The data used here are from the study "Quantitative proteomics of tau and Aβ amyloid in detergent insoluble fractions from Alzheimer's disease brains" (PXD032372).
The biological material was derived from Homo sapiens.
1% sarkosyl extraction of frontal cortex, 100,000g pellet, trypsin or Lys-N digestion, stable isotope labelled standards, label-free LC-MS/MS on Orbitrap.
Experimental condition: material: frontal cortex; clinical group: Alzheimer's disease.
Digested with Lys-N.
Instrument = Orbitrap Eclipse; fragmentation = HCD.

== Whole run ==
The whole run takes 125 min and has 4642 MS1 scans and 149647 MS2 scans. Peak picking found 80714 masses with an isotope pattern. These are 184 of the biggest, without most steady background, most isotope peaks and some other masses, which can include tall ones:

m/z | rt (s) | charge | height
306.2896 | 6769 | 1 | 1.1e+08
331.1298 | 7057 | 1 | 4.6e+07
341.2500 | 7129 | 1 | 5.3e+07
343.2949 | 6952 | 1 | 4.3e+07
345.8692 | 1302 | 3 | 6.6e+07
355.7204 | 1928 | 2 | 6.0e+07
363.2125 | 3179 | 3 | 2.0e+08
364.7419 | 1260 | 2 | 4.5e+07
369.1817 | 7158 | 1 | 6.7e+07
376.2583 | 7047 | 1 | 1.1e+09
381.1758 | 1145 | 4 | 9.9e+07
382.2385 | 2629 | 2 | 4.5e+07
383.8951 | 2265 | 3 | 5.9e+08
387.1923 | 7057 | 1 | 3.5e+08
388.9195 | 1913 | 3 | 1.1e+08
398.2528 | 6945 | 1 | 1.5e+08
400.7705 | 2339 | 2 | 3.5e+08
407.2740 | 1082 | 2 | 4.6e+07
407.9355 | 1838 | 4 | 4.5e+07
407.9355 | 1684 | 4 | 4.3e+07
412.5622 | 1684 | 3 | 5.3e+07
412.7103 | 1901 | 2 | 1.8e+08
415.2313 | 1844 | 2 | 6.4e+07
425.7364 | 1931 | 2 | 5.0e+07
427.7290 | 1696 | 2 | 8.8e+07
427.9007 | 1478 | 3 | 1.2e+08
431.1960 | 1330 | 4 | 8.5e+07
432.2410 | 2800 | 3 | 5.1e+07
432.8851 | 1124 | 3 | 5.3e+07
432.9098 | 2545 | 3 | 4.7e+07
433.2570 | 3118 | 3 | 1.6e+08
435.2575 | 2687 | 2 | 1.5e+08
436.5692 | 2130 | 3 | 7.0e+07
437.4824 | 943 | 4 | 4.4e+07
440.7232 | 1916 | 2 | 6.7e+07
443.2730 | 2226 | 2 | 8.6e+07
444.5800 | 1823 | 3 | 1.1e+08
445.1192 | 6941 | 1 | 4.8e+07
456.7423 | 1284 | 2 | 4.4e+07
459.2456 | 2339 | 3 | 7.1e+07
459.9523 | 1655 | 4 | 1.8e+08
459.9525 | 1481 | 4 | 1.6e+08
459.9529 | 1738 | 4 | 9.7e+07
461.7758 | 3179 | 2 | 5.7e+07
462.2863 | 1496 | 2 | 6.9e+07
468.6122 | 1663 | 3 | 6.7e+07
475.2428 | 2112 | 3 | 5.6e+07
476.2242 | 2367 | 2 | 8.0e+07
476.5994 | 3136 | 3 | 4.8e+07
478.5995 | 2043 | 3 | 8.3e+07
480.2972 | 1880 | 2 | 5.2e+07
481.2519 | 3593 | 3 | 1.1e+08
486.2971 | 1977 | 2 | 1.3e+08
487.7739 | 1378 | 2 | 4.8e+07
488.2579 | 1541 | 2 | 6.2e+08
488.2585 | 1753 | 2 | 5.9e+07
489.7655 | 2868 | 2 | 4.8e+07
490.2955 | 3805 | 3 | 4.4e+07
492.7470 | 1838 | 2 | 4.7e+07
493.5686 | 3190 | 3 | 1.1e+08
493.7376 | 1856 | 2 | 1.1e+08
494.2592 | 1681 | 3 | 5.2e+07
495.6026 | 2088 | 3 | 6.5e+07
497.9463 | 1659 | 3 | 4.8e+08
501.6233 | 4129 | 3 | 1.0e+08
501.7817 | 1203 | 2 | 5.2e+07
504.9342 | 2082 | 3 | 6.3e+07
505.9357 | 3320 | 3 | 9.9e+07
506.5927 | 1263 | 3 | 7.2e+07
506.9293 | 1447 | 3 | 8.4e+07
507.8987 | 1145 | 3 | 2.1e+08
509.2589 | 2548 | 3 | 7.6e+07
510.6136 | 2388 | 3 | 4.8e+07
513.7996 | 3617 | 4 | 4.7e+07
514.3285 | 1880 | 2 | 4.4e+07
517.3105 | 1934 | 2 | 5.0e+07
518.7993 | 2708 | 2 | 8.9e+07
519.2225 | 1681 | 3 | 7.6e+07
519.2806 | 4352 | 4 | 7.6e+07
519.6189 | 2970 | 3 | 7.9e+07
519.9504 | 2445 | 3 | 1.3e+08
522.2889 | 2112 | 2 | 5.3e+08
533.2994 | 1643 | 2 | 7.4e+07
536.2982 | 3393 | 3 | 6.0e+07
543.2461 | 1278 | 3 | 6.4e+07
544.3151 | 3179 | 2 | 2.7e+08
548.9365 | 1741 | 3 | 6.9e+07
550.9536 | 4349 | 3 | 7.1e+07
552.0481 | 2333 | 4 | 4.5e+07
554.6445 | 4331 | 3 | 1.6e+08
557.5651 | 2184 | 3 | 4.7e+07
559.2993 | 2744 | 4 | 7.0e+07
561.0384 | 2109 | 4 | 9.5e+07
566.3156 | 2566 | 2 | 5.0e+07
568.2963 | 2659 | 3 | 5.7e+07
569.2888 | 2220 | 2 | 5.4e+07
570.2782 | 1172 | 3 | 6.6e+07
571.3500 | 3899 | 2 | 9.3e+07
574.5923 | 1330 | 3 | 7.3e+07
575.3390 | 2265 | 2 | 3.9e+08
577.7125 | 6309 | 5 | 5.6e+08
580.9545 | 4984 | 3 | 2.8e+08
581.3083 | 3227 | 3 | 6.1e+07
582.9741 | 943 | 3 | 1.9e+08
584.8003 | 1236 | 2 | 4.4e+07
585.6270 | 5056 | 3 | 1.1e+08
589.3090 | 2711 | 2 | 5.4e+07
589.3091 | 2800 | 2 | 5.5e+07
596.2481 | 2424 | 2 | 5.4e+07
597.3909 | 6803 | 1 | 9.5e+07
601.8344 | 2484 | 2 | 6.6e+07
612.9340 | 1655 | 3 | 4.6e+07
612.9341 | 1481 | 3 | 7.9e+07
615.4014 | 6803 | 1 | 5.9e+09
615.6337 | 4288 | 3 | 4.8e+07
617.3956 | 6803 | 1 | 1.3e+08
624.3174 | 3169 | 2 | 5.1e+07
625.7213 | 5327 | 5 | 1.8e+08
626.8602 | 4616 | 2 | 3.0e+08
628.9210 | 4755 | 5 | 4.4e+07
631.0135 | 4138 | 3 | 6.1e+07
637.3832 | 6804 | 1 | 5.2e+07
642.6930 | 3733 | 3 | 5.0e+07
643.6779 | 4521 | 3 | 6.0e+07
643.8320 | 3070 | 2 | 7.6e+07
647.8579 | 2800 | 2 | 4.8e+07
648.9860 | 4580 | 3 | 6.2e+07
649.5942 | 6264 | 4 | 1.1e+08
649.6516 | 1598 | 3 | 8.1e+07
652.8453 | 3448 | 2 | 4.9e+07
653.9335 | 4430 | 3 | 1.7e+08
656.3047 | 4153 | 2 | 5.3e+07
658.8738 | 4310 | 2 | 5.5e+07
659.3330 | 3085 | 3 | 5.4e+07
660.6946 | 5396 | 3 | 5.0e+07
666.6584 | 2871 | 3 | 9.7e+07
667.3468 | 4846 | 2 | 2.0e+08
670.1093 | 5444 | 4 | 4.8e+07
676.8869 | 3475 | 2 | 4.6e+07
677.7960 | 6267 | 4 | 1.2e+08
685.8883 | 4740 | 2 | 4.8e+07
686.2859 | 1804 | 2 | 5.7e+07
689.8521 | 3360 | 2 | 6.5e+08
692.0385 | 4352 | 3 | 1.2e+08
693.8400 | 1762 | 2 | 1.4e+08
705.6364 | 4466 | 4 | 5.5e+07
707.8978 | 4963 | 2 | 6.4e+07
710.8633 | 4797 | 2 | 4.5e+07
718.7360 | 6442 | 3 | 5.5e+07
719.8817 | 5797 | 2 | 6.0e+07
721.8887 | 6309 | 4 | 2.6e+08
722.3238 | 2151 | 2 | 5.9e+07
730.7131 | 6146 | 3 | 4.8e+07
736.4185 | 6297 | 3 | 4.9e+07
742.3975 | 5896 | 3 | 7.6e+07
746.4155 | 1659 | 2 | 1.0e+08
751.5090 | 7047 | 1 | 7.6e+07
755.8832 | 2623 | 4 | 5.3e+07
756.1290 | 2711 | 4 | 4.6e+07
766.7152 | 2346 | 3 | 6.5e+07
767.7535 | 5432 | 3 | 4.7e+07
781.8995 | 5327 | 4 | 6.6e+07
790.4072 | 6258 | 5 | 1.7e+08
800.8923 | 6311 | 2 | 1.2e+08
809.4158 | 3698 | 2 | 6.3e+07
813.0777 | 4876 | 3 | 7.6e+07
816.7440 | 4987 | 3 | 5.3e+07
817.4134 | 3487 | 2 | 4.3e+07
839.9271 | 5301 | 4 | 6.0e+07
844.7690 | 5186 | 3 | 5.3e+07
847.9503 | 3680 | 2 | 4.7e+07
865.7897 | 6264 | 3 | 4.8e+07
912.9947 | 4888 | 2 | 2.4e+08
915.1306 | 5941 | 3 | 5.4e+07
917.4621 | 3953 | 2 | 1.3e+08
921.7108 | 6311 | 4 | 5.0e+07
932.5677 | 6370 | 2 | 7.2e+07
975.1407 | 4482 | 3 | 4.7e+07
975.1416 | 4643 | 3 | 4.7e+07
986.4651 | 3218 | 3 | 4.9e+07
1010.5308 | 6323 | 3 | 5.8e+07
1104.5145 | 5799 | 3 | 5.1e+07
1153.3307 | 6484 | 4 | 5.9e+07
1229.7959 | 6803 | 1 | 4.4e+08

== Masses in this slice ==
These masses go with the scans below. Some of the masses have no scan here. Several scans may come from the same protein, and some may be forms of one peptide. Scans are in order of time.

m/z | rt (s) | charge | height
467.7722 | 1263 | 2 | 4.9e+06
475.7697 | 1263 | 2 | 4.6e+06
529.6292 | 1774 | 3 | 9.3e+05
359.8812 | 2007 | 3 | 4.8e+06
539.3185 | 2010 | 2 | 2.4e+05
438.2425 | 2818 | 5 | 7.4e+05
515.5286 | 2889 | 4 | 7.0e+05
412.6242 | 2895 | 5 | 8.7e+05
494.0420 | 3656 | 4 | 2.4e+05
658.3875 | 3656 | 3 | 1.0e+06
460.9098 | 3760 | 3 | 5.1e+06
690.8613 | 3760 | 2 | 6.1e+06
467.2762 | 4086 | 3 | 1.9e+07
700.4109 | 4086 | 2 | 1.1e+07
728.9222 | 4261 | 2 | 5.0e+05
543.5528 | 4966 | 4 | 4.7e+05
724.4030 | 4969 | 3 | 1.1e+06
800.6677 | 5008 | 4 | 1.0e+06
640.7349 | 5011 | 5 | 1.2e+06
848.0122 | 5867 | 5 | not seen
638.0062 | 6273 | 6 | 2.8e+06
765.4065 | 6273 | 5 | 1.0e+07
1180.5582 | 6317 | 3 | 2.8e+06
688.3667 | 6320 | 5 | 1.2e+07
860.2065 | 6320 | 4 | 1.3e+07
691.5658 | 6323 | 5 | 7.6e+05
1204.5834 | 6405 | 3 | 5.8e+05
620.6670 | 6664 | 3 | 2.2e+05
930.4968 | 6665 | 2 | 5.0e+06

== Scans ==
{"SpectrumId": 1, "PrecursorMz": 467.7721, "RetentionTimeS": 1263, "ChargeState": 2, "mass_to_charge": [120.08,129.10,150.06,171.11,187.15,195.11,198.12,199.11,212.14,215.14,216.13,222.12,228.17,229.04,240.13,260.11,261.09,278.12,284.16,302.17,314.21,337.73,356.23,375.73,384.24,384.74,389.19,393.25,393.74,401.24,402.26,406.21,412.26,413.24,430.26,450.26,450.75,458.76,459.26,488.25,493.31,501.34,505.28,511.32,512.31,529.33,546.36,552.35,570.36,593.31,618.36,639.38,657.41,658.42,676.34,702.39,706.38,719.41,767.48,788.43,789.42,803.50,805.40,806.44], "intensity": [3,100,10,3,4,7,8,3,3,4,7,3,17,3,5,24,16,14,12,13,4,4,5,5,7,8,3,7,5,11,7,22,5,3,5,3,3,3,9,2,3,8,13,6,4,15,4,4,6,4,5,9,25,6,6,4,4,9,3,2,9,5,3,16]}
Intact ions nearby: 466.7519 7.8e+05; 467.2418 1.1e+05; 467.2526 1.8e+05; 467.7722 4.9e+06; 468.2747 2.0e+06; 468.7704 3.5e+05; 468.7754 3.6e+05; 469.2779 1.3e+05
Fragment matches:
260.11  y2-18
406.21  y3
806.44  y7
261.09  y2-17
529.33  b5
278.12  y2
505.28  y4
302.17  int STI
284.16  int STI-18
401.24  int STIV
150.06  y1
459.26  p-17^2
719.41  y6
198.12  b2-18
501.34  a5
384.74  b7-17^2
393.25  b7^2
384.24  b7-18^2
216.13  b2
511.32  b5-18
430.26  b4
618.36  y5
412.26  b4-18
356.23  int VKQ
702.39  y6-17
314.21  int TIV
767.48  b7-18
389.19  y3-17
199.11  b2-17
413.24  b4-17
458.76  p-18^2
488.25  y4-17
788.43  y7-18
Candidate peptides: {"KSTIVKQM": "99%"}
Source protein: Guanine nucleotide-binding protein G(o) subunit alpha (GNAO1, P09471) (or a close relative)

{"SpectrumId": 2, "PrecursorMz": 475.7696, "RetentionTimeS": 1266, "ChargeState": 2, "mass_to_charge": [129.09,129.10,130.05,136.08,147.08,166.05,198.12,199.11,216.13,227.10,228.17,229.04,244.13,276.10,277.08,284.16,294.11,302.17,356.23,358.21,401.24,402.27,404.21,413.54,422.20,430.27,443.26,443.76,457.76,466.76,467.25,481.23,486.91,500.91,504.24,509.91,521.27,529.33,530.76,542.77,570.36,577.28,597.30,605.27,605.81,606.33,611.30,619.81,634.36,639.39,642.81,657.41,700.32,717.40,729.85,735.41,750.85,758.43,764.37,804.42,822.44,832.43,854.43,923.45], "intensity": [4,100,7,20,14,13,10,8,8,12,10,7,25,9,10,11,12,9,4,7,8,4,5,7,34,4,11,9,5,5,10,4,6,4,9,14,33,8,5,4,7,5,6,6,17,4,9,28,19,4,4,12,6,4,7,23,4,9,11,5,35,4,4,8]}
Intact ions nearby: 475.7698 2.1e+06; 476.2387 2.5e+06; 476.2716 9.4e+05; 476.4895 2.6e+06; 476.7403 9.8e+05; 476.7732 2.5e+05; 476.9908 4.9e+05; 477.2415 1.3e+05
Against scan 1, this peptide measures about 16.00 Da heavier. Shared peaks include scan 1's b2, b4 and b5. Moved by the same mass: scan 1's y1 to 166.05, y2 to 294.11, y3 to 422.20, y4 to 521.27, y5 to 634.36.
Fragment matches:
822.44  y7
422.20  y3
521.27  y4
735.41  y6
634.36  y5
166.05  y1
294.11  y2
284.16  int STI-18
198.12  b2-18
277.08  y2-17
467.25  p-17^2
276.10  y2-18
302.17  int STI
758.43  y7-64
401.24  int STIV
529.33  b5
199.11  b2-17
216.13  b2
570.36  y5-64
358.21  y3-64
466.76  p-18^2
804.42  y7-18
430.27  b4
402.27  a4
717.40  y6-18
356.23  int VKQ
Candidate peptides: {"KSTIVKQM[+15.9949]": "99%"}
Source protein: Guanine nucleotide-binding protein G(o) subunit alpha (GNAO1, P09471) (or a close relative)

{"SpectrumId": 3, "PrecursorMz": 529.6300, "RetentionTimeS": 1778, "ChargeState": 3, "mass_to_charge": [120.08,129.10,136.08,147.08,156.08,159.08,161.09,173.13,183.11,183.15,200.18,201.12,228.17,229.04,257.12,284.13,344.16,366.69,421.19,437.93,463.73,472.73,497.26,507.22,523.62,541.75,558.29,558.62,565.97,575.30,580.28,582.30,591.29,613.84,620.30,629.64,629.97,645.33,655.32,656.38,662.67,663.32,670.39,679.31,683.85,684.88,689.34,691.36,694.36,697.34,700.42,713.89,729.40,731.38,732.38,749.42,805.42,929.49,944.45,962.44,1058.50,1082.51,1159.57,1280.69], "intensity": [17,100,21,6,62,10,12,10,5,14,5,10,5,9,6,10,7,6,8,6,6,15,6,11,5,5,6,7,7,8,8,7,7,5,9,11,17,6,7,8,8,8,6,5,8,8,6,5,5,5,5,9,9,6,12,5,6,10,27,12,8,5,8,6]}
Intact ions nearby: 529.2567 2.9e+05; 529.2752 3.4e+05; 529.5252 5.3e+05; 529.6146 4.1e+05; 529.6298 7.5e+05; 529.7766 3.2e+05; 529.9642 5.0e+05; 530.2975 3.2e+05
Fragment matches:
161.09  y2
713.89  b13^2
670.39  b12^2
694.36  y13^2
183.11  b2-17
523.62  p-18^3
749.42  b14^2
613.84  b11^2
Candidate peptides: {"KAIEKNLKEDGISAA": "90%"}
Source protein: Guanine nucleotide-binding protein G(o) subunit alpha (GNAO1, P09471)
Probable second peptide in the scan: KVLYRPDGQHDGKLYSTH (4+), giving y1 156.08, b2 228.17, y2 257.12, y3 344.16, y4 507.22, y5 620.30, y7 805.42

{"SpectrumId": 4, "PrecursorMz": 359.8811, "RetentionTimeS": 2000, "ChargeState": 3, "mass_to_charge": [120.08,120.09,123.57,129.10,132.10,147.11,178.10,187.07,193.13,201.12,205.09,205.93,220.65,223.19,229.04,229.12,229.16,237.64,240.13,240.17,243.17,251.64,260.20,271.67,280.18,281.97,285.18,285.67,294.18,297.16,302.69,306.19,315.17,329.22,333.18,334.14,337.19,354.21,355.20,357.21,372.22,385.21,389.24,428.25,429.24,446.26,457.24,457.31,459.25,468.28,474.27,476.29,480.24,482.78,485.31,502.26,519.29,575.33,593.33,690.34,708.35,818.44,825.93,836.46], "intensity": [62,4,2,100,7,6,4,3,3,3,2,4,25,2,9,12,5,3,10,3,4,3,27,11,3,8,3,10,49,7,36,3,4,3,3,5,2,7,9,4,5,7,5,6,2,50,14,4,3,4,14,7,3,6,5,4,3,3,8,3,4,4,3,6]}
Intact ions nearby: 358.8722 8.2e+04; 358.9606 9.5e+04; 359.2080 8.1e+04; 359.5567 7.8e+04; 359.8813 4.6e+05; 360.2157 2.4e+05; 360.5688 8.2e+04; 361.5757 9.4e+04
Fragment matches:
129.10  b2^2
120.08  immonium F
446.26  y4
260.20  y2
355.20  b3-17
593.33  y5
132.10  y1
354.21  p-17^3
428.25  y4-18
485.31  b4
372.22  b3
334.14  int FGE
389.24  y3
315.17  int GEK
178.10  b3-17^2
468.28  b4-17
243.17  y2-17
457.31  a4
357.21  int KDL
818.44  b7
187.07  int GE
429.24  y4-17
Candidate peptides: {"KKDLFGEKI": "99%"}
Source protein: Guanine nucleotide-binding protein G(o) subunit alpha (GNAO1, P09471)

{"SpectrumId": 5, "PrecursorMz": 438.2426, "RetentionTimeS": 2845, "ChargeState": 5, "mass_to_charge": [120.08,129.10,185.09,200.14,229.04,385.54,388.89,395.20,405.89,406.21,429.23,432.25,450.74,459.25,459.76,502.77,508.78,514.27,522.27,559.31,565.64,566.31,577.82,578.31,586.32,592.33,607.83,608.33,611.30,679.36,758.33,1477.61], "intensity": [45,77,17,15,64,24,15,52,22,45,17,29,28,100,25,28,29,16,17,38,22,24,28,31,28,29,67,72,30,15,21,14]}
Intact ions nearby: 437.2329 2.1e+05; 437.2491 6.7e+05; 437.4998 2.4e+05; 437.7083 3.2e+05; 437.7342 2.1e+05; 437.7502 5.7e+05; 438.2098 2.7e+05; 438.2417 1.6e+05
Fragment matches:
459.25  y8^2
129.10  y1-18
120.08  immonium F
432.25  y3
508.78  y9^2
577.82  b9-17^2
586.32  b9^2
450.74  y8-17^2
566.31  y10^2
565.64  y14^3
Candidate peptides: {"KNLHFRLFDVGGQRSERK": "90%"}
Source protein: Guanine nucleotide-binding protein G(o) subunit alpha (GNAO1, P09471)

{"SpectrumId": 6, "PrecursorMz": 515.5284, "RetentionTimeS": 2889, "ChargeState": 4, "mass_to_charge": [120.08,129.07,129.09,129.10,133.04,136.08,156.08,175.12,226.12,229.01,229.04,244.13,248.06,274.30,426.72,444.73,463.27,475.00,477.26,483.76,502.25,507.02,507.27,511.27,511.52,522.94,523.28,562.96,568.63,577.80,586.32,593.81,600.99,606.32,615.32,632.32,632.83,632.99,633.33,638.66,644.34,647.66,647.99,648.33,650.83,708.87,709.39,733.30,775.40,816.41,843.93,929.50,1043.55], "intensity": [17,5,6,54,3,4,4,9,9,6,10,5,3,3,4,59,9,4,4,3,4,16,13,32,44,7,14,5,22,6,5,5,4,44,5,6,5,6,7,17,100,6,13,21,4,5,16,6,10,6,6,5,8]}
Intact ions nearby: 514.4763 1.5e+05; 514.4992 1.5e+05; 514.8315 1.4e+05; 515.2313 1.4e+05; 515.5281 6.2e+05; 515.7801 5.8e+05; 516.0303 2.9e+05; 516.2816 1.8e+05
Compared with scan 5, the neutral mass is about 128.09 Da lighter. Recurring here: scan 5's b9^2. Moved by the same mass, divided by the ion's charge: that scan's y9^2 to 444.73 (y8^2 here), y10^2 to 502.25 (y9^2 here), y14^3 to 522.94 (y13^3 here).
Fragment matches:
644.34  y16^3
444.73  y8^2
511.52  p-17^4 M+1
606.32  y15^3
511.27  p-17^4
568.63  y14^3
120.08  immonium F
775.40  y13-17^2
175.12  y1
226.12  b2-17
522.94  y13^3
632.32  y11^2
586.32  b9^2
502.25  y9^2
426.72  y14^4
Candidate peptides: {"KNLHFRLFDVGGQRSER": "99%"}
Source protein: Guanine nucleotide-binding protein G(o) subunit alpha (GNAO1, P09471)

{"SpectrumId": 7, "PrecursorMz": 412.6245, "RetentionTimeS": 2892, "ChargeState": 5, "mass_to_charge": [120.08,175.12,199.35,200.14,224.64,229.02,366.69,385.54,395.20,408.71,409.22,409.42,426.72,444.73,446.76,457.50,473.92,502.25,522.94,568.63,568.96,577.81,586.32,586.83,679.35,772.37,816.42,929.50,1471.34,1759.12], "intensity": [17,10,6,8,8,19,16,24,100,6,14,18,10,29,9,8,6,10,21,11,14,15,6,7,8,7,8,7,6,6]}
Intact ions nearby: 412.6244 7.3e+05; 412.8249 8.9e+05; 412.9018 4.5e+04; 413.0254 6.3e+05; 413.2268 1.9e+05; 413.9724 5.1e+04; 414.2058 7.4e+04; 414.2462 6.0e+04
The same neutral mass as scan 6, at another charge and at about the same time. The peaks in common include scan 6's b9^2, y1, y8^2, y9^2, y13^3 and y14^3.
Fragment matches:
395.20  y7^2
444.73  y8^2
522.94  y13^3
409.42  p-17^5 M+1
120.08  immonium F
366.69  y6^2
577.81  b9-17^2
409.22  p-17^5
568.96  y14^3 M+1
568.63  y14^3
175.12  y1
502.25  y9^2
446.76  b7-17^2
772.37  y7-17
586.32  b9^2
473.92  y12^3
Candidate peptides: {"KNLHFRLFDVGGQRSER": "99%"}
Source protein: Guanine nucleotide-binding protein G(o) subunit alpha (GNAO1, P09471)

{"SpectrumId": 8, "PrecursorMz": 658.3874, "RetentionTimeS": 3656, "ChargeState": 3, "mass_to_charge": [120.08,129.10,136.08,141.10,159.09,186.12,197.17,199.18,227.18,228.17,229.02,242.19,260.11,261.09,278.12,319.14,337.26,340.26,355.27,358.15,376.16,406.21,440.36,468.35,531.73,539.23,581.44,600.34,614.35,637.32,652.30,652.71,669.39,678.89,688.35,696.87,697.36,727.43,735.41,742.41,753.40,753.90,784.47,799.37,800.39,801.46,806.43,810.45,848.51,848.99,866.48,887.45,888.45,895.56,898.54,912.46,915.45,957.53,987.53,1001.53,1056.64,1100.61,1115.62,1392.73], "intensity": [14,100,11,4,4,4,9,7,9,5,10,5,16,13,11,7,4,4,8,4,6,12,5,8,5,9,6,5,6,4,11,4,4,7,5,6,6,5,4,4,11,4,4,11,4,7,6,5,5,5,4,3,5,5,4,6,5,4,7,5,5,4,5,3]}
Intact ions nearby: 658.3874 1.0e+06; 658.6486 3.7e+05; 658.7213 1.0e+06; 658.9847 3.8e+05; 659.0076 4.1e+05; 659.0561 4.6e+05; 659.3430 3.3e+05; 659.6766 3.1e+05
Compared with scan 1, this peptide measures about 1038.61 Da heavier. Recurring here: that scan's y2, y3 and y7.
Fragment matches:
260.11  y2-18
261.09  y2-17
406.21  y3
278.12  y2
753.40  y15^2
468.35  b4
355.27  b3
806.43  y7
581.44  b5
696.87  y14^2
848.51  b17^2
895.56  b9
242.19  b2
688.35  y14-17^2
440.36  a4
866.48  y17^2
784.47  b16^2
652.71  p-17^3
669.39  b14-18^2
340.26  int LLL
337.26  b3-18
1392.73  y14
Candidate peptides: {"KLLLLGAGESGKSTIVKQM": "90%"}
Source protein: Guanine nucleotide-binding protein G(o) subunit alpha (GNAO1, P09471) (or a close relative)
Probable second peptide in the scan: KTKPSDEEM[+15.9949]LFIYGHY (3+), giving y2 319.14, y3 376.16, y5 652.30, y6 799.37, y7 912.46

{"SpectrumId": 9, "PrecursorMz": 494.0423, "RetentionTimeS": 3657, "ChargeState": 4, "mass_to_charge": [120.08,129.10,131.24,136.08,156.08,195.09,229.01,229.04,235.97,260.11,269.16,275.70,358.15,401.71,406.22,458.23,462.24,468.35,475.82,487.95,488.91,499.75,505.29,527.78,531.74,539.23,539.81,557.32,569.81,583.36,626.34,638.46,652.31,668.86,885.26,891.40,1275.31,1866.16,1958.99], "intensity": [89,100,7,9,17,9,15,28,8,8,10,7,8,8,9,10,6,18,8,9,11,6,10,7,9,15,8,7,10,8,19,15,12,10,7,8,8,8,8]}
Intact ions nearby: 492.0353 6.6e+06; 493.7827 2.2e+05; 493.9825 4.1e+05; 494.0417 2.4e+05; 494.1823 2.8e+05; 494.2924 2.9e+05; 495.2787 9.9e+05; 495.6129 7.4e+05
Fragment matches:
468.35  b4
638.46  b6
505.29  y4
406.22  y3
260.11  y2-18
Candidate peptides: {"KLLLLGAGESGKSTIVKQM": "60%", "anything else": "40%"}
Source protein: Guanine nucleotide-binding protein G(o) subunit alpha (GNAO1, P09471) (or a close relative), if the peptide is right

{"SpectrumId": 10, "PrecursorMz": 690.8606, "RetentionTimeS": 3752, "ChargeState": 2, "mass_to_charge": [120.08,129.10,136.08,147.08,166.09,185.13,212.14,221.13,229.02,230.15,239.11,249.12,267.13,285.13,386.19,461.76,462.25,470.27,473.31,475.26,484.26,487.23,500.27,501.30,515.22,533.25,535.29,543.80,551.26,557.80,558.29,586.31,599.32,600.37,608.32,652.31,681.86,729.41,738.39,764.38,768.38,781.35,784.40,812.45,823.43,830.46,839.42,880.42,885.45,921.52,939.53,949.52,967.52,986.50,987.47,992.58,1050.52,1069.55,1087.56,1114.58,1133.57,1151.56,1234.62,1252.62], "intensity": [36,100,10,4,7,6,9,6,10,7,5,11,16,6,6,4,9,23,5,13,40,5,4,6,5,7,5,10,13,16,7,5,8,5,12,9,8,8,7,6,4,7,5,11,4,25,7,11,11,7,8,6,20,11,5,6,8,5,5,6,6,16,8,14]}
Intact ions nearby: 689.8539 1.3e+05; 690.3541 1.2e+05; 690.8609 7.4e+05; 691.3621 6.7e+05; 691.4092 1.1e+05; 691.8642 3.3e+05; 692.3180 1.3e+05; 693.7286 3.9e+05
Fragment matches:
484.26  b9^2
120.08  immonium F
830.46  b8
967.52  b9
1151.56  y10
557.80  b10^2
267.13  y2
1252.62  y11
475.26  b9-18^2
551.26  y4
608.32  b11^2
812.45  b8-18
249.12  y2-18
880.42  y7
212.14  b2-18
652.31  y5
1234.62  y11-18
729.41  b7
599.32  b11-18^2
939.53  a9
1050.52  y9
681.86  p-18^2
230.15  b2
781.35  y6
166.09  y1
533.25  y4-18
285.13  int HF
949.52  b9-18
1114.58  b10
1133.57  y10-18
501.30  b5
487.23  int THFT
515.22  int ETHF
239.11  int TH
473.31  a5
600.37  b6
Candidate peptides: {"KTTGIVETHFTF": "99%"}
Source protein: Guanine nucleotide-binding protein G(o) subunit alpha (GNAO1, P09471) (or a close relative)

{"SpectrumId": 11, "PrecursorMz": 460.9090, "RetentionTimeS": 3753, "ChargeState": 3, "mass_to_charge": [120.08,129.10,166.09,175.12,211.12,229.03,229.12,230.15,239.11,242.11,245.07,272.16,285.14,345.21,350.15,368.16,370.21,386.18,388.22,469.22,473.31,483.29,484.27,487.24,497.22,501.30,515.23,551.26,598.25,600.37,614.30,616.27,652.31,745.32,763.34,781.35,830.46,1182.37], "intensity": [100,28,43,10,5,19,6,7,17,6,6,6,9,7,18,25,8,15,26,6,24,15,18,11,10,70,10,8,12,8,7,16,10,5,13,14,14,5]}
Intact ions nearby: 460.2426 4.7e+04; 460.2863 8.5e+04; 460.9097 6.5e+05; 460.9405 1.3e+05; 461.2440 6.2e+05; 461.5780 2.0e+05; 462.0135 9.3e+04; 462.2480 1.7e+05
Same neutral mass as scan 10, in a different charge state and at about the same time. Recurring here: that scan's b5, b6, b8, b9^2, y1, y4, y5 and y6.
Fragment matches:
120.08  immonium F
501.30  b5
166.09  y1
388.22  b4
368.16  int ETH
473.31  a5
484.27  b9^2
350.15  int ETH-18
239.11  int TH
386.18  int THF
483.29  b5-18
781.35  y6
830.46  b8
763.34  y6-18
652.31  y5
515.23  int ETHF
285.14  int HF
600.37  b6
370.21  b4-18
551.26  y4
230.15  b2
272.16  int TGI
229.12  int VE
211.12  int TH-28
Candidate peptides: {"KTTGIVETHFTF": "99%"}
Source protein: Guanine nucleotide-binding protein G(o) subunit alpha (GNAO1, P09471) (or a close relative)

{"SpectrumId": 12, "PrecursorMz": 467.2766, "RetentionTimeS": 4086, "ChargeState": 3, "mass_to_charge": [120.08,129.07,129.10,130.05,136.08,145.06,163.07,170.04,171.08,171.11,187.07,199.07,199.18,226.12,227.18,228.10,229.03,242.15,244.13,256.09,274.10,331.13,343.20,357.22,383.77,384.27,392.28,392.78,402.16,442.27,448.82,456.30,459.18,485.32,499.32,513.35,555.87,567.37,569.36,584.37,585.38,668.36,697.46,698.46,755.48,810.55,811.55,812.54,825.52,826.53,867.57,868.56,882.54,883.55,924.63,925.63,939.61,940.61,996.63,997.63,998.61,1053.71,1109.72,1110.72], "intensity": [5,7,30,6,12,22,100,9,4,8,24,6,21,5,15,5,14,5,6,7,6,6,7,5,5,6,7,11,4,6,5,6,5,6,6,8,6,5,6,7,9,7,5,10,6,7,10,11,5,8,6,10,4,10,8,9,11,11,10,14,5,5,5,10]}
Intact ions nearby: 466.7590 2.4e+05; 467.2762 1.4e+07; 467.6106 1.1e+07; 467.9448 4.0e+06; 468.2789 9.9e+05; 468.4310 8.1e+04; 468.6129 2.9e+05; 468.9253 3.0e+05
Fragment matches:
163.07  y2
145.06  y2-18
343.20  b3
584.37  b5
810.55  b7
244.13  b2
274.10  y3-18
331.13  y4-18
242.15  int LGA
697.46  b6
459.18  y6-18
226.12  b2-18
402.16  y5-18
Candidate peptides: {"KDVKLLLLGAGESG": "90%"}
Source protein: Guanine nucleotide-binding protein G(o) subunit alpha (GNAO1, P09471)

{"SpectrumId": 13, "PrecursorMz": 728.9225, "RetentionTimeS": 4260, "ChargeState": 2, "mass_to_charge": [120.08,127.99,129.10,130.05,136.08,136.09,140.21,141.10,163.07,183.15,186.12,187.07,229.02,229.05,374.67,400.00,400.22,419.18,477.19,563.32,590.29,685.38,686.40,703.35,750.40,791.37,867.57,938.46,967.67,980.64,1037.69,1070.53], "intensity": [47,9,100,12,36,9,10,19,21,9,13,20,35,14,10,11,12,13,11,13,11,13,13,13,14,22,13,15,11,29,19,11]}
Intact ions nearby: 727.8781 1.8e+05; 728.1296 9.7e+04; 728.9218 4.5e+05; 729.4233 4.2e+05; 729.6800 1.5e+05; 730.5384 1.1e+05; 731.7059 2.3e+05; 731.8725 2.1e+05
Fragment matches:
980.64  b8
163.07  y2
1037.69  b9
867.57  b7
186.12  b1
400.22  b3
590.29  y7
477.19  y6
Candidate peptides: {"[+57.0215]-KDVKLLLLGAGESG": "15%", "KD[+57.0215]VKLLLLGAGESG": "15%", "K[+57.0215]DVKLLLLGAGESG": "10%", "anything else": "60%"}
Source protein: Guanine nucleotide-binding protein G(o) subunit alpha (GNAO1, P09471), if the peptide is right

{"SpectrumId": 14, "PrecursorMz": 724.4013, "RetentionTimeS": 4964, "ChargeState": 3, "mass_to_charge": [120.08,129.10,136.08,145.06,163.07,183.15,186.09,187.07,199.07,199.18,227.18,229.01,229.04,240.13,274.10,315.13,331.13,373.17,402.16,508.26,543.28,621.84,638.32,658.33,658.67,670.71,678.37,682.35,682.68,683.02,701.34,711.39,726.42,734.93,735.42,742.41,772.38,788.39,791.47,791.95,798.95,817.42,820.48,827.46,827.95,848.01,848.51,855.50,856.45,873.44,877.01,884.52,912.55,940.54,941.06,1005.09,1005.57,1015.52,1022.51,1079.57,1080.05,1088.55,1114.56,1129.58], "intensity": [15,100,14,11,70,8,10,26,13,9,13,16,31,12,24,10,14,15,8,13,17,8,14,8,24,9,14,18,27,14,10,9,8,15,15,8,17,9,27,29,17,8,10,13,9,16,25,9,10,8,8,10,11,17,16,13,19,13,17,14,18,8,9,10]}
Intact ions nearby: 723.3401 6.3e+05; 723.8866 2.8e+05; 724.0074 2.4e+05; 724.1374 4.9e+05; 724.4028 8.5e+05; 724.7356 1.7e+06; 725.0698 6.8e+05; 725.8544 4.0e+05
Against scan 12, this peptide measures about 771.37 Da heavier. The peaks in common include that scan's y2. Shifted by that mass: that scan's b2 to 1015.52 (b10 here), b3 to 1114.56 (b11 here).
Fragment matches:
163.07  y2
791.47  b15^2
848.51  b16^2 M+1
274.10  y3-18
543.28  b5
940.54  b19^2
772.38  b8
848.01  b16^2
373.17  b3
735.42  b14^2 M+1
734.93  b14^2
331.13  y4-18
678.37  b13^2
1005.09  b20^2
508.26  b10^2
1015.52  b10
240.13  b2-18
145.06  y2-18
186.09  int GAG
315.13  int GAGE
701.34  b7
1114.56  b11
621.84  b12^2
726.42  b14-17^2
402.16  y5-18
Candidate peptides: {"KEDGISAAKDVKLLLLGAGESG": "99%"}
Source protein: Guanine nucleotide-binding protein G(o) subunit alpha (GNAO1, P09471)

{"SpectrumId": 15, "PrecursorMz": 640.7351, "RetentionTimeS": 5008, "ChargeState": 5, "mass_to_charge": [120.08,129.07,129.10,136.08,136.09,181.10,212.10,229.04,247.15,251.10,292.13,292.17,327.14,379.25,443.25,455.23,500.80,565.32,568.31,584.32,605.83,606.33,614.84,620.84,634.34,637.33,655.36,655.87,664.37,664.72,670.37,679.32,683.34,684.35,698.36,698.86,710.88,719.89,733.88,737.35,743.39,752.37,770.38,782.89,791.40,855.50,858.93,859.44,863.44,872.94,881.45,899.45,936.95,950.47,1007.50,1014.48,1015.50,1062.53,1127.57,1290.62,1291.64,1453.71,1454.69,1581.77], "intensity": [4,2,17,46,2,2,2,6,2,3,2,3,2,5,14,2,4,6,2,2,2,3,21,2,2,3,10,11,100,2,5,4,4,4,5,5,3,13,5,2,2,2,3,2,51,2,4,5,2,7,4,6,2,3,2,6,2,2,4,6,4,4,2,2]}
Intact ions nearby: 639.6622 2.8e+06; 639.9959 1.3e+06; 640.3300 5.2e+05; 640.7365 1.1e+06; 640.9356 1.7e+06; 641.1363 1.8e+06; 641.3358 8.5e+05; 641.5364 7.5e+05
Fragment matches:
664.37  y11^2
791.40  b14^2
136.08  immonium Y
443.25  y11^3
719.89  y12-17^2
655.87  y11-17^2
655.36  y11-18^2
872.94  b15^2
565.32  y9^2
733.88  b13^2
379.25  y6^2
698.86  b12^2 M+1
698.36  b12^2
859.44  y14-17^2 M+1
683.34  b5
858.93  y14-17^2
500.80  y8^2
637.33  p-17^5
292.17  b2
770.38  b6
568.31  b4
129.07  int GA
782.89  b14-17^2
936.95  b16^2
752.37  b6-18
1581.77  b14
455.23  b3
634.34  b10^2
292.13  int YQ
327.14  int YY
855.50  y7-17
Candidate peptides: {"KYYLDSLDRIGAADYQPTEQDILRTRV": "99%"}
Source protein: Guanine nucleotide-binding protein G(o) subunit alpha (GNAO1, P09471)

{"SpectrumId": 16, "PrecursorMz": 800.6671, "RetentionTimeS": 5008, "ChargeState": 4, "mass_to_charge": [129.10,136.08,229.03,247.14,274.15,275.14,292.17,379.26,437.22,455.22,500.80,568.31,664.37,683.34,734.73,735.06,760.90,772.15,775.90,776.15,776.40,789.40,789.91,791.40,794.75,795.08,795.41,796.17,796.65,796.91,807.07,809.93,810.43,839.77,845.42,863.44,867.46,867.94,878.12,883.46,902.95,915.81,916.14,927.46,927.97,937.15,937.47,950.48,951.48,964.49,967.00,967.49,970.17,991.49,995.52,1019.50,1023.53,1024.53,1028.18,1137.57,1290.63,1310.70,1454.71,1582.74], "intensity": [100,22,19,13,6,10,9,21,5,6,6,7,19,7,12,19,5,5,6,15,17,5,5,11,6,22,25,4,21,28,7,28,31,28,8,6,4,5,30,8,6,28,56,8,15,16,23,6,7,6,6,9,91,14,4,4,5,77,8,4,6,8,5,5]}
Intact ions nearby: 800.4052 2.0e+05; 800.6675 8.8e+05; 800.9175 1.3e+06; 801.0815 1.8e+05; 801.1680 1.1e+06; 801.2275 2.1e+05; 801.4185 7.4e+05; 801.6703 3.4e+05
The same neutral mass as scan 15, at another charge and at about the same time. Shared peaks include that scan's b2, b3, b4, b5, b14^2, y6^2, y8^2 and y11^2.
Fragment matches:
970.17  y25^3
1024.53  y26^3
916.14  y24^3 M+1
810.43  y13^2 M+1
878.12  y23^3
839.77  y22^3
809.93  y13^2
915.81  y24^3
136.08  immonium Y
379.26  y6^2
664.37  y11^2
735.06  y19^3 M+1
927.97  b16-18^2
734.73  y19^3
791.40  b14^2
275.14  b2-17
292.17  b2
1028.18  b26^3
1310.70  y11-17
883.46  b7
568.31  b4
683.34  b5
500.80  y8^2
902.95  y15^2
274.15  b2-18
967.00  y17^2
455.22  b3
437.22  b3-18
1454.71  b25-18^2
1023.53  y18^2
796.17  p-18^4
1137.57  b9-17
867.46  y14^2
Candidate peptides: {"KYYLDSLDRIGAADYQPTEQDILRTRV": "99%"}
Source protein: Guanine nucleotide-binding protein G(o) subunit alpha (GNAO1, P09471)

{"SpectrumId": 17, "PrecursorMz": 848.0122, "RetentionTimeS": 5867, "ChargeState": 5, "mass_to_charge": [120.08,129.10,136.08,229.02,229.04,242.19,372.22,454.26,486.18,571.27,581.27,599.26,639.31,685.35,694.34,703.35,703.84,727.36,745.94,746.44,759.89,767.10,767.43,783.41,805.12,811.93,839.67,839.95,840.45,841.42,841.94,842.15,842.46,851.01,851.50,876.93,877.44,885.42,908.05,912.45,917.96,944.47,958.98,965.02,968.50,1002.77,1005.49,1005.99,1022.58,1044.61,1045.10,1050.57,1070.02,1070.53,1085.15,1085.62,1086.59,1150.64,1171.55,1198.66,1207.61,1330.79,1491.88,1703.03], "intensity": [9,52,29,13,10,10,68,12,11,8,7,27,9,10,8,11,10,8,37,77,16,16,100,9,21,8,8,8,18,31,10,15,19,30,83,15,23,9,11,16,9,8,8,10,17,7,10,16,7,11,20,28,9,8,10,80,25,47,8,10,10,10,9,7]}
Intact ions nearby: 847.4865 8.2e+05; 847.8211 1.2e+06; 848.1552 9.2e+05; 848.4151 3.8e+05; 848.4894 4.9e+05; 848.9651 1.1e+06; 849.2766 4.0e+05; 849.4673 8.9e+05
Fragment matches:
129.10  b2^2
841.42  y14^2
136.08  immonium Y
877.44  y15^2 M+1
912.45  y16^2
759.89  y13^2
1005.99  y18^2 M+1
876.93  y15^2
703.35  y12^2
1005.49  y18^2
120.08  immonium F
639.31  y11^2
1070.02  y19^2
783.41  b13^2
694.34  y12-18^2
958.98  b17-18^2
1171.55  b20^2
811.93  b14^2
944.47  b25^3
Candidate peptides: {"KKSPLTIC[+57.0215]FPEYTGPNTYEDAAAYIQAQFESKNRSPN": "90%"}
Source protein: Guanine nucleotide-binding protein G(o) subunit alpha (GNAO1, P09471)

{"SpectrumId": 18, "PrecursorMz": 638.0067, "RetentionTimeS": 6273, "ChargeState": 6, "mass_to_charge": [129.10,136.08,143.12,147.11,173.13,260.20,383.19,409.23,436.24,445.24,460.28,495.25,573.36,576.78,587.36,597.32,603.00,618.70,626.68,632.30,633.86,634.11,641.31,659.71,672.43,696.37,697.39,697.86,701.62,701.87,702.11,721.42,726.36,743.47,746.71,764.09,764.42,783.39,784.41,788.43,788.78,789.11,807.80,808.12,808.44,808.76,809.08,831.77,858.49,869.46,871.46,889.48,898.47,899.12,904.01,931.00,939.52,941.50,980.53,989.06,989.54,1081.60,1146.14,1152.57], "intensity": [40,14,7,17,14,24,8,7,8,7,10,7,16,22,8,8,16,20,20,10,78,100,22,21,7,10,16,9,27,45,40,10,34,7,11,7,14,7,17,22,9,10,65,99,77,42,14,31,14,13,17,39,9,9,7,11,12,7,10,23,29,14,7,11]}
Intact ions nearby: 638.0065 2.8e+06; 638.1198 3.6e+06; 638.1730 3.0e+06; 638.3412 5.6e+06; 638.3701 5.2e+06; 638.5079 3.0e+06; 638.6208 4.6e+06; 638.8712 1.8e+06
Fragment matches:
889.48  b8
726.36  y13^2
831.77  y23^3
576.78  y10^2
788.43  b7
641.31  y11^2
871.46  b8-18
784.41  y21^3
136.08  immonium Y
869.46  y24^3
746.71  y20^3
1152.57  y10
632.30  y11-18^2
697.86  y12^2
898.47  y25^3
587.36  b5
436.24  b8-18^2
409.23  y7^2
445.24  b8^2
495.25  y9^2
Candidate peptides: {"KPVVYSNTIQSLAAIVRAMDTLGIEYGDKERKADA": "90%"}
Source protein: Guanine nucleotide-binding protein G(o) subunit alpha (GNAO1, P09471)

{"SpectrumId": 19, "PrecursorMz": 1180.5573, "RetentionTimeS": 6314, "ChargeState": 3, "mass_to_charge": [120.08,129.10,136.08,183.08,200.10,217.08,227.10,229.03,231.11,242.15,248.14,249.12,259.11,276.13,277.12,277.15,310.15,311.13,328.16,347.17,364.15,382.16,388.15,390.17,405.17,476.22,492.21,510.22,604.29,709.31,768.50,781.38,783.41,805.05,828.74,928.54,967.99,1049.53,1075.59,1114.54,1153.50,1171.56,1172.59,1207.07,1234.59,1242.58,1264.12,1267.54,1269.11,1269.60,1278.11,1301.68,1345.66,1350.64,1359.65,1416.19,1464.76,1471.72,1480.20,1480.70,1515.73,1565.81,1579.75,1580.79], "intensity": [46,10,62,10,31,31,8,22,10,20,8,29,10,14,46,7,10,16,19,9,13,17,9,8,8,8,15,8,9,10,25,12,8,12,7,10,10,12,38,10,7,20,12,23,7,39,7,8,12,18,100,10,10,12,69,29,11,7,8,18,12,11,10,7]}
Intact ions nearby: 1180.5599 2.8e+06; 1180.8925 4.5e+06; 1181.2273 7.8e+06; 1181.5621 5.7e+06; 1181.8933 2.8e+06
Relative to scan 17, this peptide measures about 696.37 Da lighter. The peaks in common include that scan's b2^2, b13^2 and b20^2.
Fragment matches:
1278.11  b23^2
1359.65  b24^2
136.08  immonium Y
277.12  int FE
120.08  immonium F
1242.58  b22^2
1075.59  b9
200.10  int QA
217.08  y2-18
1416.19  b25^2
249.12  int FE-28
768.50  b7
1207.07  b21^2
1171.56  b20^2
242.15  int IQ
328.16  int QAQ
1480.70  b26^2 M+1
1269.60  b23-17^2
382.16  y3
492.21  y4-18
276.13  int QF
364.15  y3-18
1350.64  b24-18^2
1269.11  b23-18^2
1515.73  b27^2
1049.53  b18^2
1464.76  b12
1565.81  b13
129.10  b2^2
928.54  b8
967.99  b17^2
709.31  y6
1301.68  b11
259.11  int FE-18
1579.75  b28^2
347.17  int AQF
248.14  int QF-28
510.22  y4
783.41  b13^2
390.17  int PEY
227.10  int PE
1480.20  b26^2
405.17  int QFE
1471.72  b26-17^2
277.15  int YI
Candidate peptides: {"KKSPLTIC[+57.0215]FPEYTGPNTYEDAAAYIQAQFES": "99%"}
Source protein: Guanine nucleotide-binding protein G(o) subunit alpha (GNAO1, P09471)

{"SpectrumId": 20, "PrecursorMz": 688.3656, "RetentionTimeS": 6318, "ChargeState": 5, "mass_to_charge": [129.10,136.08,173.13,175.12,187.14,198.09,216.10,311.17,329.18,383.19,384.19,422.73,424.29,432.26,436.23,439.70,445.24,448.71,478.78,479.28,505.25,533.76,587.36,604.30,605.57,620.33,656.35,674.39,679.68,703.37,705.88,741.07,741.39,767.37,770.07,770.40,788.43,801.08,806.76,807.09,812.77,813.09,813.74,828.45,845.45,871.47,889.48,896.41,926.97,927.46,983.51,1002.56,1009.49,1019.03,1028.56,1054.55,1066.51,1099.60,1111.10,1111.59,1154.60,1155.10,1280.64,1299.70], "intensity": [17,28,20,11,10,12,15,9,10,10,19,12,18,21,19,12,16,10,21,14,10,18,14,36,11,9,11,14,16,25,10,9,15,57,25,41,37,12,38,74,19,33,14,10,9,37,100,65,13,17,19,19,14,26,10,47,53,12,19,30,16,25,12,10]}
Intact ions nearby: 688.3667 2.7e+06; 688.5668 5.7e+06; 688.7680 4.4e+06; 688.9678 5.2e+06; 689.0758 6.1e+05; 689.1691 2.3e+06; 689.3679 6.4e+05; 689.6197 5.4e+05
Against scan 18, this peptide measures about 385.20 Da lighter. Shared peaks include scan 18's b5, b7, b8 and b8^2. Shifted by that mass, divided by the ion's charge: that scan's y10 to 767.37 (y6 here), y10^2 to 384.19 (y6^2 here), y11^2 to 448.71 (y7^2 here), y12^2 to 505.25 (y8^2 here), y13^2 to 533.76 (y9^2 here).
Fragment matches:
889.48  b8
896.41  y7
767.37  y6
1066.51  y9
1054.55  y19^2
770.40  y21^3 M+1
871.47  b8-18
788.43  b7
604.30  y5
136.08  immonium Y
1019.03  y18^2
703.37  y19^3
770.07  y21^3
1155.10  y21^2 M+1
432.26  y3
384.19  y6^2
436.23  b8-18^2
1002.56  b9
983.51  y17^2
424.29  b4
533.76  y9^2
927.46  y16^2 M+1
679.68  y18^3
445.24  b8^2
1154.60  y21^2
216.10  int NT
674.39  b6
587.36  b5
1009.49  y8
926.97  y16^2
439.70  y7-18^2
198.09  int NT-18
1280.64  y11
175.12  y1
448.71  y7^2
329.18  b6-17^2
505.25  y8^2
Candidate peptides: {"KPVVYSNTIQSLAAIVRAMDTLGIEYGDKER": "99%"}
Source protein: Guanine nucleotide-binding protein G(o) subunit alpha (GNAO1, P09471)

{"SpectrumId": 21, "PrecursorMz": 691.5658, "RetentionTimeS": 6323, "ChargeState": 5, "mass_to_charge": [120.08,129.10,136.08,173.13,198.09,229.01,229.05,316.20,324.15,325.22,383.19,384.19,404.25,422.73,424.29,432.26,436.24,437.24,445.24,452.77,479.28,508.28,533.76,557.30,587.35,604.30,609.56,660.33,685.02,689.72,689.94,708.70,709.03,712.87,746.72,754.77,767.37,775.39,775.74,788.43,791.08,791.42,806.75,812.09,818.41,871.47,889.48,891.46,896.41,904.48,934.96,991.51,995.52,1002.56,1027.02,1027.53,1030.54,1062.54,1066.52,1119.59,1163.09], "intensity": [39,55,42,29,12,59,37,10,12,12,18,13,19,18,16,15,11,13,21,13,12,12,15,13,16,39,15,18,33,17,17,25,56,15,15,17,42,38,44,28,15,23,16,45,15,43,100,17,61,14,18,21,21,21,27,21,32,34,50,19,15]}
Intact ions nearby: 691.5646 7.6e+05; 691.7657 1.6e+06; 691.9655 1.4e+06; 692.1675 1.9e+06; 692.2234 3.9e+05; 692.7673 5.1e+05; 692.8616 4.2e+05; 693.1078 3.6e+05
Against scan 20, this peptide measures about 16.00 Da heavier. Recurring here: that scan's b9, y3, y5, y6, y6^2, y7, y9 and y9^2. Moved by the same mass, divided by the ion's charge: scan 20's y16^2 to 934.96, y17^2 to 991.51, y18^2 to 1027.02, y18^3 to 685.02, y19^2 to 1062.54.
Fragment matches:
889.48  b8
896.41  y7
1066.52  y9
871.47  b8-18
136.08  immonium Y
767.37  y6
604.30  y5
775.39  y21^3
1062.54  y19^2
685.02  y18^3
1030.54  y19-64^2
788.43  b7
1027.02  y18^2
708.70  y19^3
1002.56  b9
445.24  b8^2
991.51  y17^2
934.96  y16^2
660.33  int PVVYSN
424.29  b4
587.35  b5
432.26  y3
533.76  y9^2
384.19  y6^2
557.30  b10-17^2
325.22  b3
436.24  b8-18^2
Candidate peptides: {"KPVVYSNTIQSLAAIVRAM[+15.9949]DTLGIEYGDKER": "99%"}
Source protein: Guanine nucleotide-binding protein G(o) subunit alpha (GNAO1, P09471)

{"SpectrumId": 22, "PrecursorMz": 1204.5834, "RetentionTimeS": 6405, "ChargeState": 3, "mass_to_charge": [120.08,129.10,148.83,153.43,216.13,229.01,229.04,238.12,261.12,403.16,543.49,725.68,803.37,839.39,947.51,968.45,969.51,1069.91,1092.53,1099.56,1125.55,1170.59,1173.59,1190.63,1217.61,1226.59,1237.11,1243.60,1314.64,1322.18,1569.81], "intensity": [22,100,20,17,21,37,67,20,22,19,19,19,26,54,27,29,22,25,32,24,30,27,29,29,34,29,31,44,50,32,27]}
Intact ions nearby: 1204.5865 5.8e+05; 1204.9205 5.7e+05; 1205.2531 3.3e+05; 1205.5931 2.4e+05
Fragment matches:
839.39  y7
1314.64  y11
1243.60  y10
947.51  b8
120.08  immonium F
216.13  b2
Candidate peptides: {"KSPLTIC[+57.0215]FPEYTGPSAFTEAVAYIQAQYESKN isolated at M+1": "60%", "anything else": "40%"}
Source protein: a variant or close relative of Guanine nucleotide-binding protein G(o) subunit alpha (GNAO1, P09471), if the peptide is right

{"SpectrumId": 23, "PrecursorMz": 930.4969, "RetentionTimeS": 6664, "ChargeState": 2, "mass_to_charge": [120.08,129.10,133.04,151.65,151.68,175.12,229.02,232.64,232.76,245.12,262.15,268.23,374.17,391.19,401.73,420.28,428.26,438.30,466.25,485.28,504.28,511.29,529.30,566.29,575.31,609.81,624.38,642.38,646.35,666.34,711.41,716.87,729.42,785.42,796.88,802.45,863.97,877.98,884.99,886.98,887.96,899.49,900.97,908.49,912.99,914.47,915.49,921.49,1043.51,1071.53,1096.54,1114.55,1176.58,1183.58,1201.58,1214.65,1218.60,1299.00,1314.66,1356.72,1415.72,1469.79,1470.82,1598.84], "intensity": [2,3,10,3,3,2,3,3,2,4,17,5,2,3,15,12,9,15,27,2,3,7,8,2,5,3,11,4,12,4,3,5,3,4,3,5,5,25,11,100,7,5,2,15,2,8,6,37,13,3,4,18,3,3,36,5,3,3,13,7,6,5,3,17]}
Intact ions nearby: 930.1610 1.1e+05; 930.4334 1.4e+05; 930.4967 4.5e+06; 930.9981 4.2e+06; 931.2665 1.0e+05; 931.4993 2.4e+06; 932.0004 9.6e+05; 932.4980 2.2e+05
Fragment matches:
921.49  p-18^2
1201.58  y11-17
466.25  y8^2
877.98  b14^2
1114.55  y10-17
262.15  y2
1598.84  b13
401.73  y7^2
1043.51  y9-17
1314.66  y12-17
646.35  y6
624.38  b4-18
133.04  immonium C(cam)
428.26  b2
914.47  y8-17
529.30  b3
511.29  b3-18
1356.72  b11
1415.72  y13-17
802.45  y7
268.23  b1
575.31  y5
1469.79  b12
716.87  y13^2
1214.65  b9
785.42  y7-17
642.38  b4
666.34  y12^2
245.12  y2-17
504.28  y4
391.19  y3
729.42  b5
1218.60  y11
609.81  y11^2
711.41  b5-18
796.88  y14^2
566.29  y10^2
374.17  y3-17
Candidate peptides: {"[+210.1984]-GC[+57.0215]TLSAEERAALERS": "85%", "anything else": "15%"}
Source protein: Guanine nucleotide-binding protein G(o) subunit alpha (GNAO1, P09471)

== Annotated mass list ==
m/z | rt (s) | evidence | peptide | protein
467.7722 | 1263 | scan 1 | KSTIVKQM | GNAO1 (or a close relative)
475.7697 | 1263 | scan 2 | KSTIVKQM[+15.9949] | GNAO1 (or a close relative)
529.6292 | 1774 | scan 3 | KAIEKNLKEDGISAA | GNAO1
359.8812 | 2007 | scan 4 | KKDLFGEKI | GNAO1
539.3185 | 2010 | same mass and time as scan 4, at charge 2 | KKDLFGEKI | GNAO1
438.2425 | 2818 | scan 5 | KNLHFRLFDVGGQRSERK | GNAO1
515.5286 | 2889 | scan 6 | KNLHFRLFDVGGQRSER | GNAO1
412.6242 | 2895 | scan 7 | KNLHFRLFDVGGQRSER | GNAO1
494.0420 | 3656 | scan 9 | KLLLLGAGESGKSTIVKQM (uncertain) | GNAO1 (or a close relative), if the peptide is right
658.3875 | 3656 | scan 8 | KLLLLGAGESGKSTIVKQM | GNAO1 (or a close relative)
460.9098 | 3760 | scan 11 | KTTGIVETHFTF | GNAO1 (or a close relative)
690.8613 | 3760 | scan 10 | KTTGIVETHFTF | GNAO1 (or a close relative)
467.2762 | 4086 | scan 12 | KDVKLLLLGAGESG | GNAO1
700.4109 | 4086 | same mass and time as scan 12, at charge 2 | KDVKLLLLGAGESG | GNAO1
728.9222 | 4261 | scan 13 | [+57.0215]-KDVKLLLLGAGESG (only a guess) | GNAO1, if the peptide is right
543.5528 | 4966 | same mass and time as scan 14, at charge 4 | KEDGISAAKDVKLLLLGAGESG | GNAO1
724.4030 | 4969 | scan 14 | KEDGISAAKDVKLLLLGAGESG | GNAO1
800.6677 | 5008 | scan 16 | KYYLDSLDRIGAADYQPTEQDILRTRV | GNAO1
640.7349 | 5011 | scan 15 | KYYLDSLDRIGAADYQPTEQDILRTRV | GNAO1
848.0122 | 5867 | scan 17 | KKSPLTIC[+57.0215]FPEYTGPNTYEDAAAYIQAQFESKNRSPN | GNAO1
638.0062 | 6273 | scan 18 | KPVVYSNTIQSLAAIVRAMDTLGIEYGDKERKADA | GNAO1
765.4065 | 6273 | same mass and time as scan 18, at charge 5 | KPVVYSNTIQSLAAIVRAMDTLGIEYGDKERKADA | GNAO1
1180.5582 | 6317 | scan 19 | KKSPLTIC[+57.0215]FPEYTGPNTYEDAAAYIQAQFES | GNAO1
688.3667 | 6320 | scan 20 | KPVVYSNTIQSLAAIVRAMDTLGIEYGDKER | GNAO1
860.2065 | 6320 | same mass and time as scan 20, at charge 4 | KPVVYSNTIQSLAAIVRAMDTLGIEYGDKER | GNAO1
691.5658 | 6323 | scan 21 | KPVVYSNTIQSLAAIVRAM[+15.9949]DTLGIEYGDKER | GNAO1
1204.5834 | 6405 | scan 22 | KSPLTIC[+57.0215]FPEYTGPSAFTEAVAYIQAQYESKN isolated at M+1 (uncertain) | a variant or close relative of GNAO1, if the peptide is right
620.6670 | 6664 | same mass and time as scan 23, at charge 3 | [+210.1984]-GC[+57.0215]TLSAEERAALERS | GNAO1
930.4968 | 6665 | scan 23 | [+210.1984]-GC[+57.0215]TLSAEERAALERS | GNAO1

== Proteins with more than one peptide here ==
- Scans 1, 2, 3, 4, 5, 6, 7, 8, 10, 11, 12, 14, 15, 16, 17, 18, 19, 20, 21 and 23: 15 peptides of Guanine nucleotide-binding protein G(o) subunit alpha (GNAO1, P09471). These scans cover residues 2-53, 70-104, 154-210 and 271-316 of its 354 residues. 3 of the peptides could also come from a close relative. Scans 9, 13 and 22 may belong here too.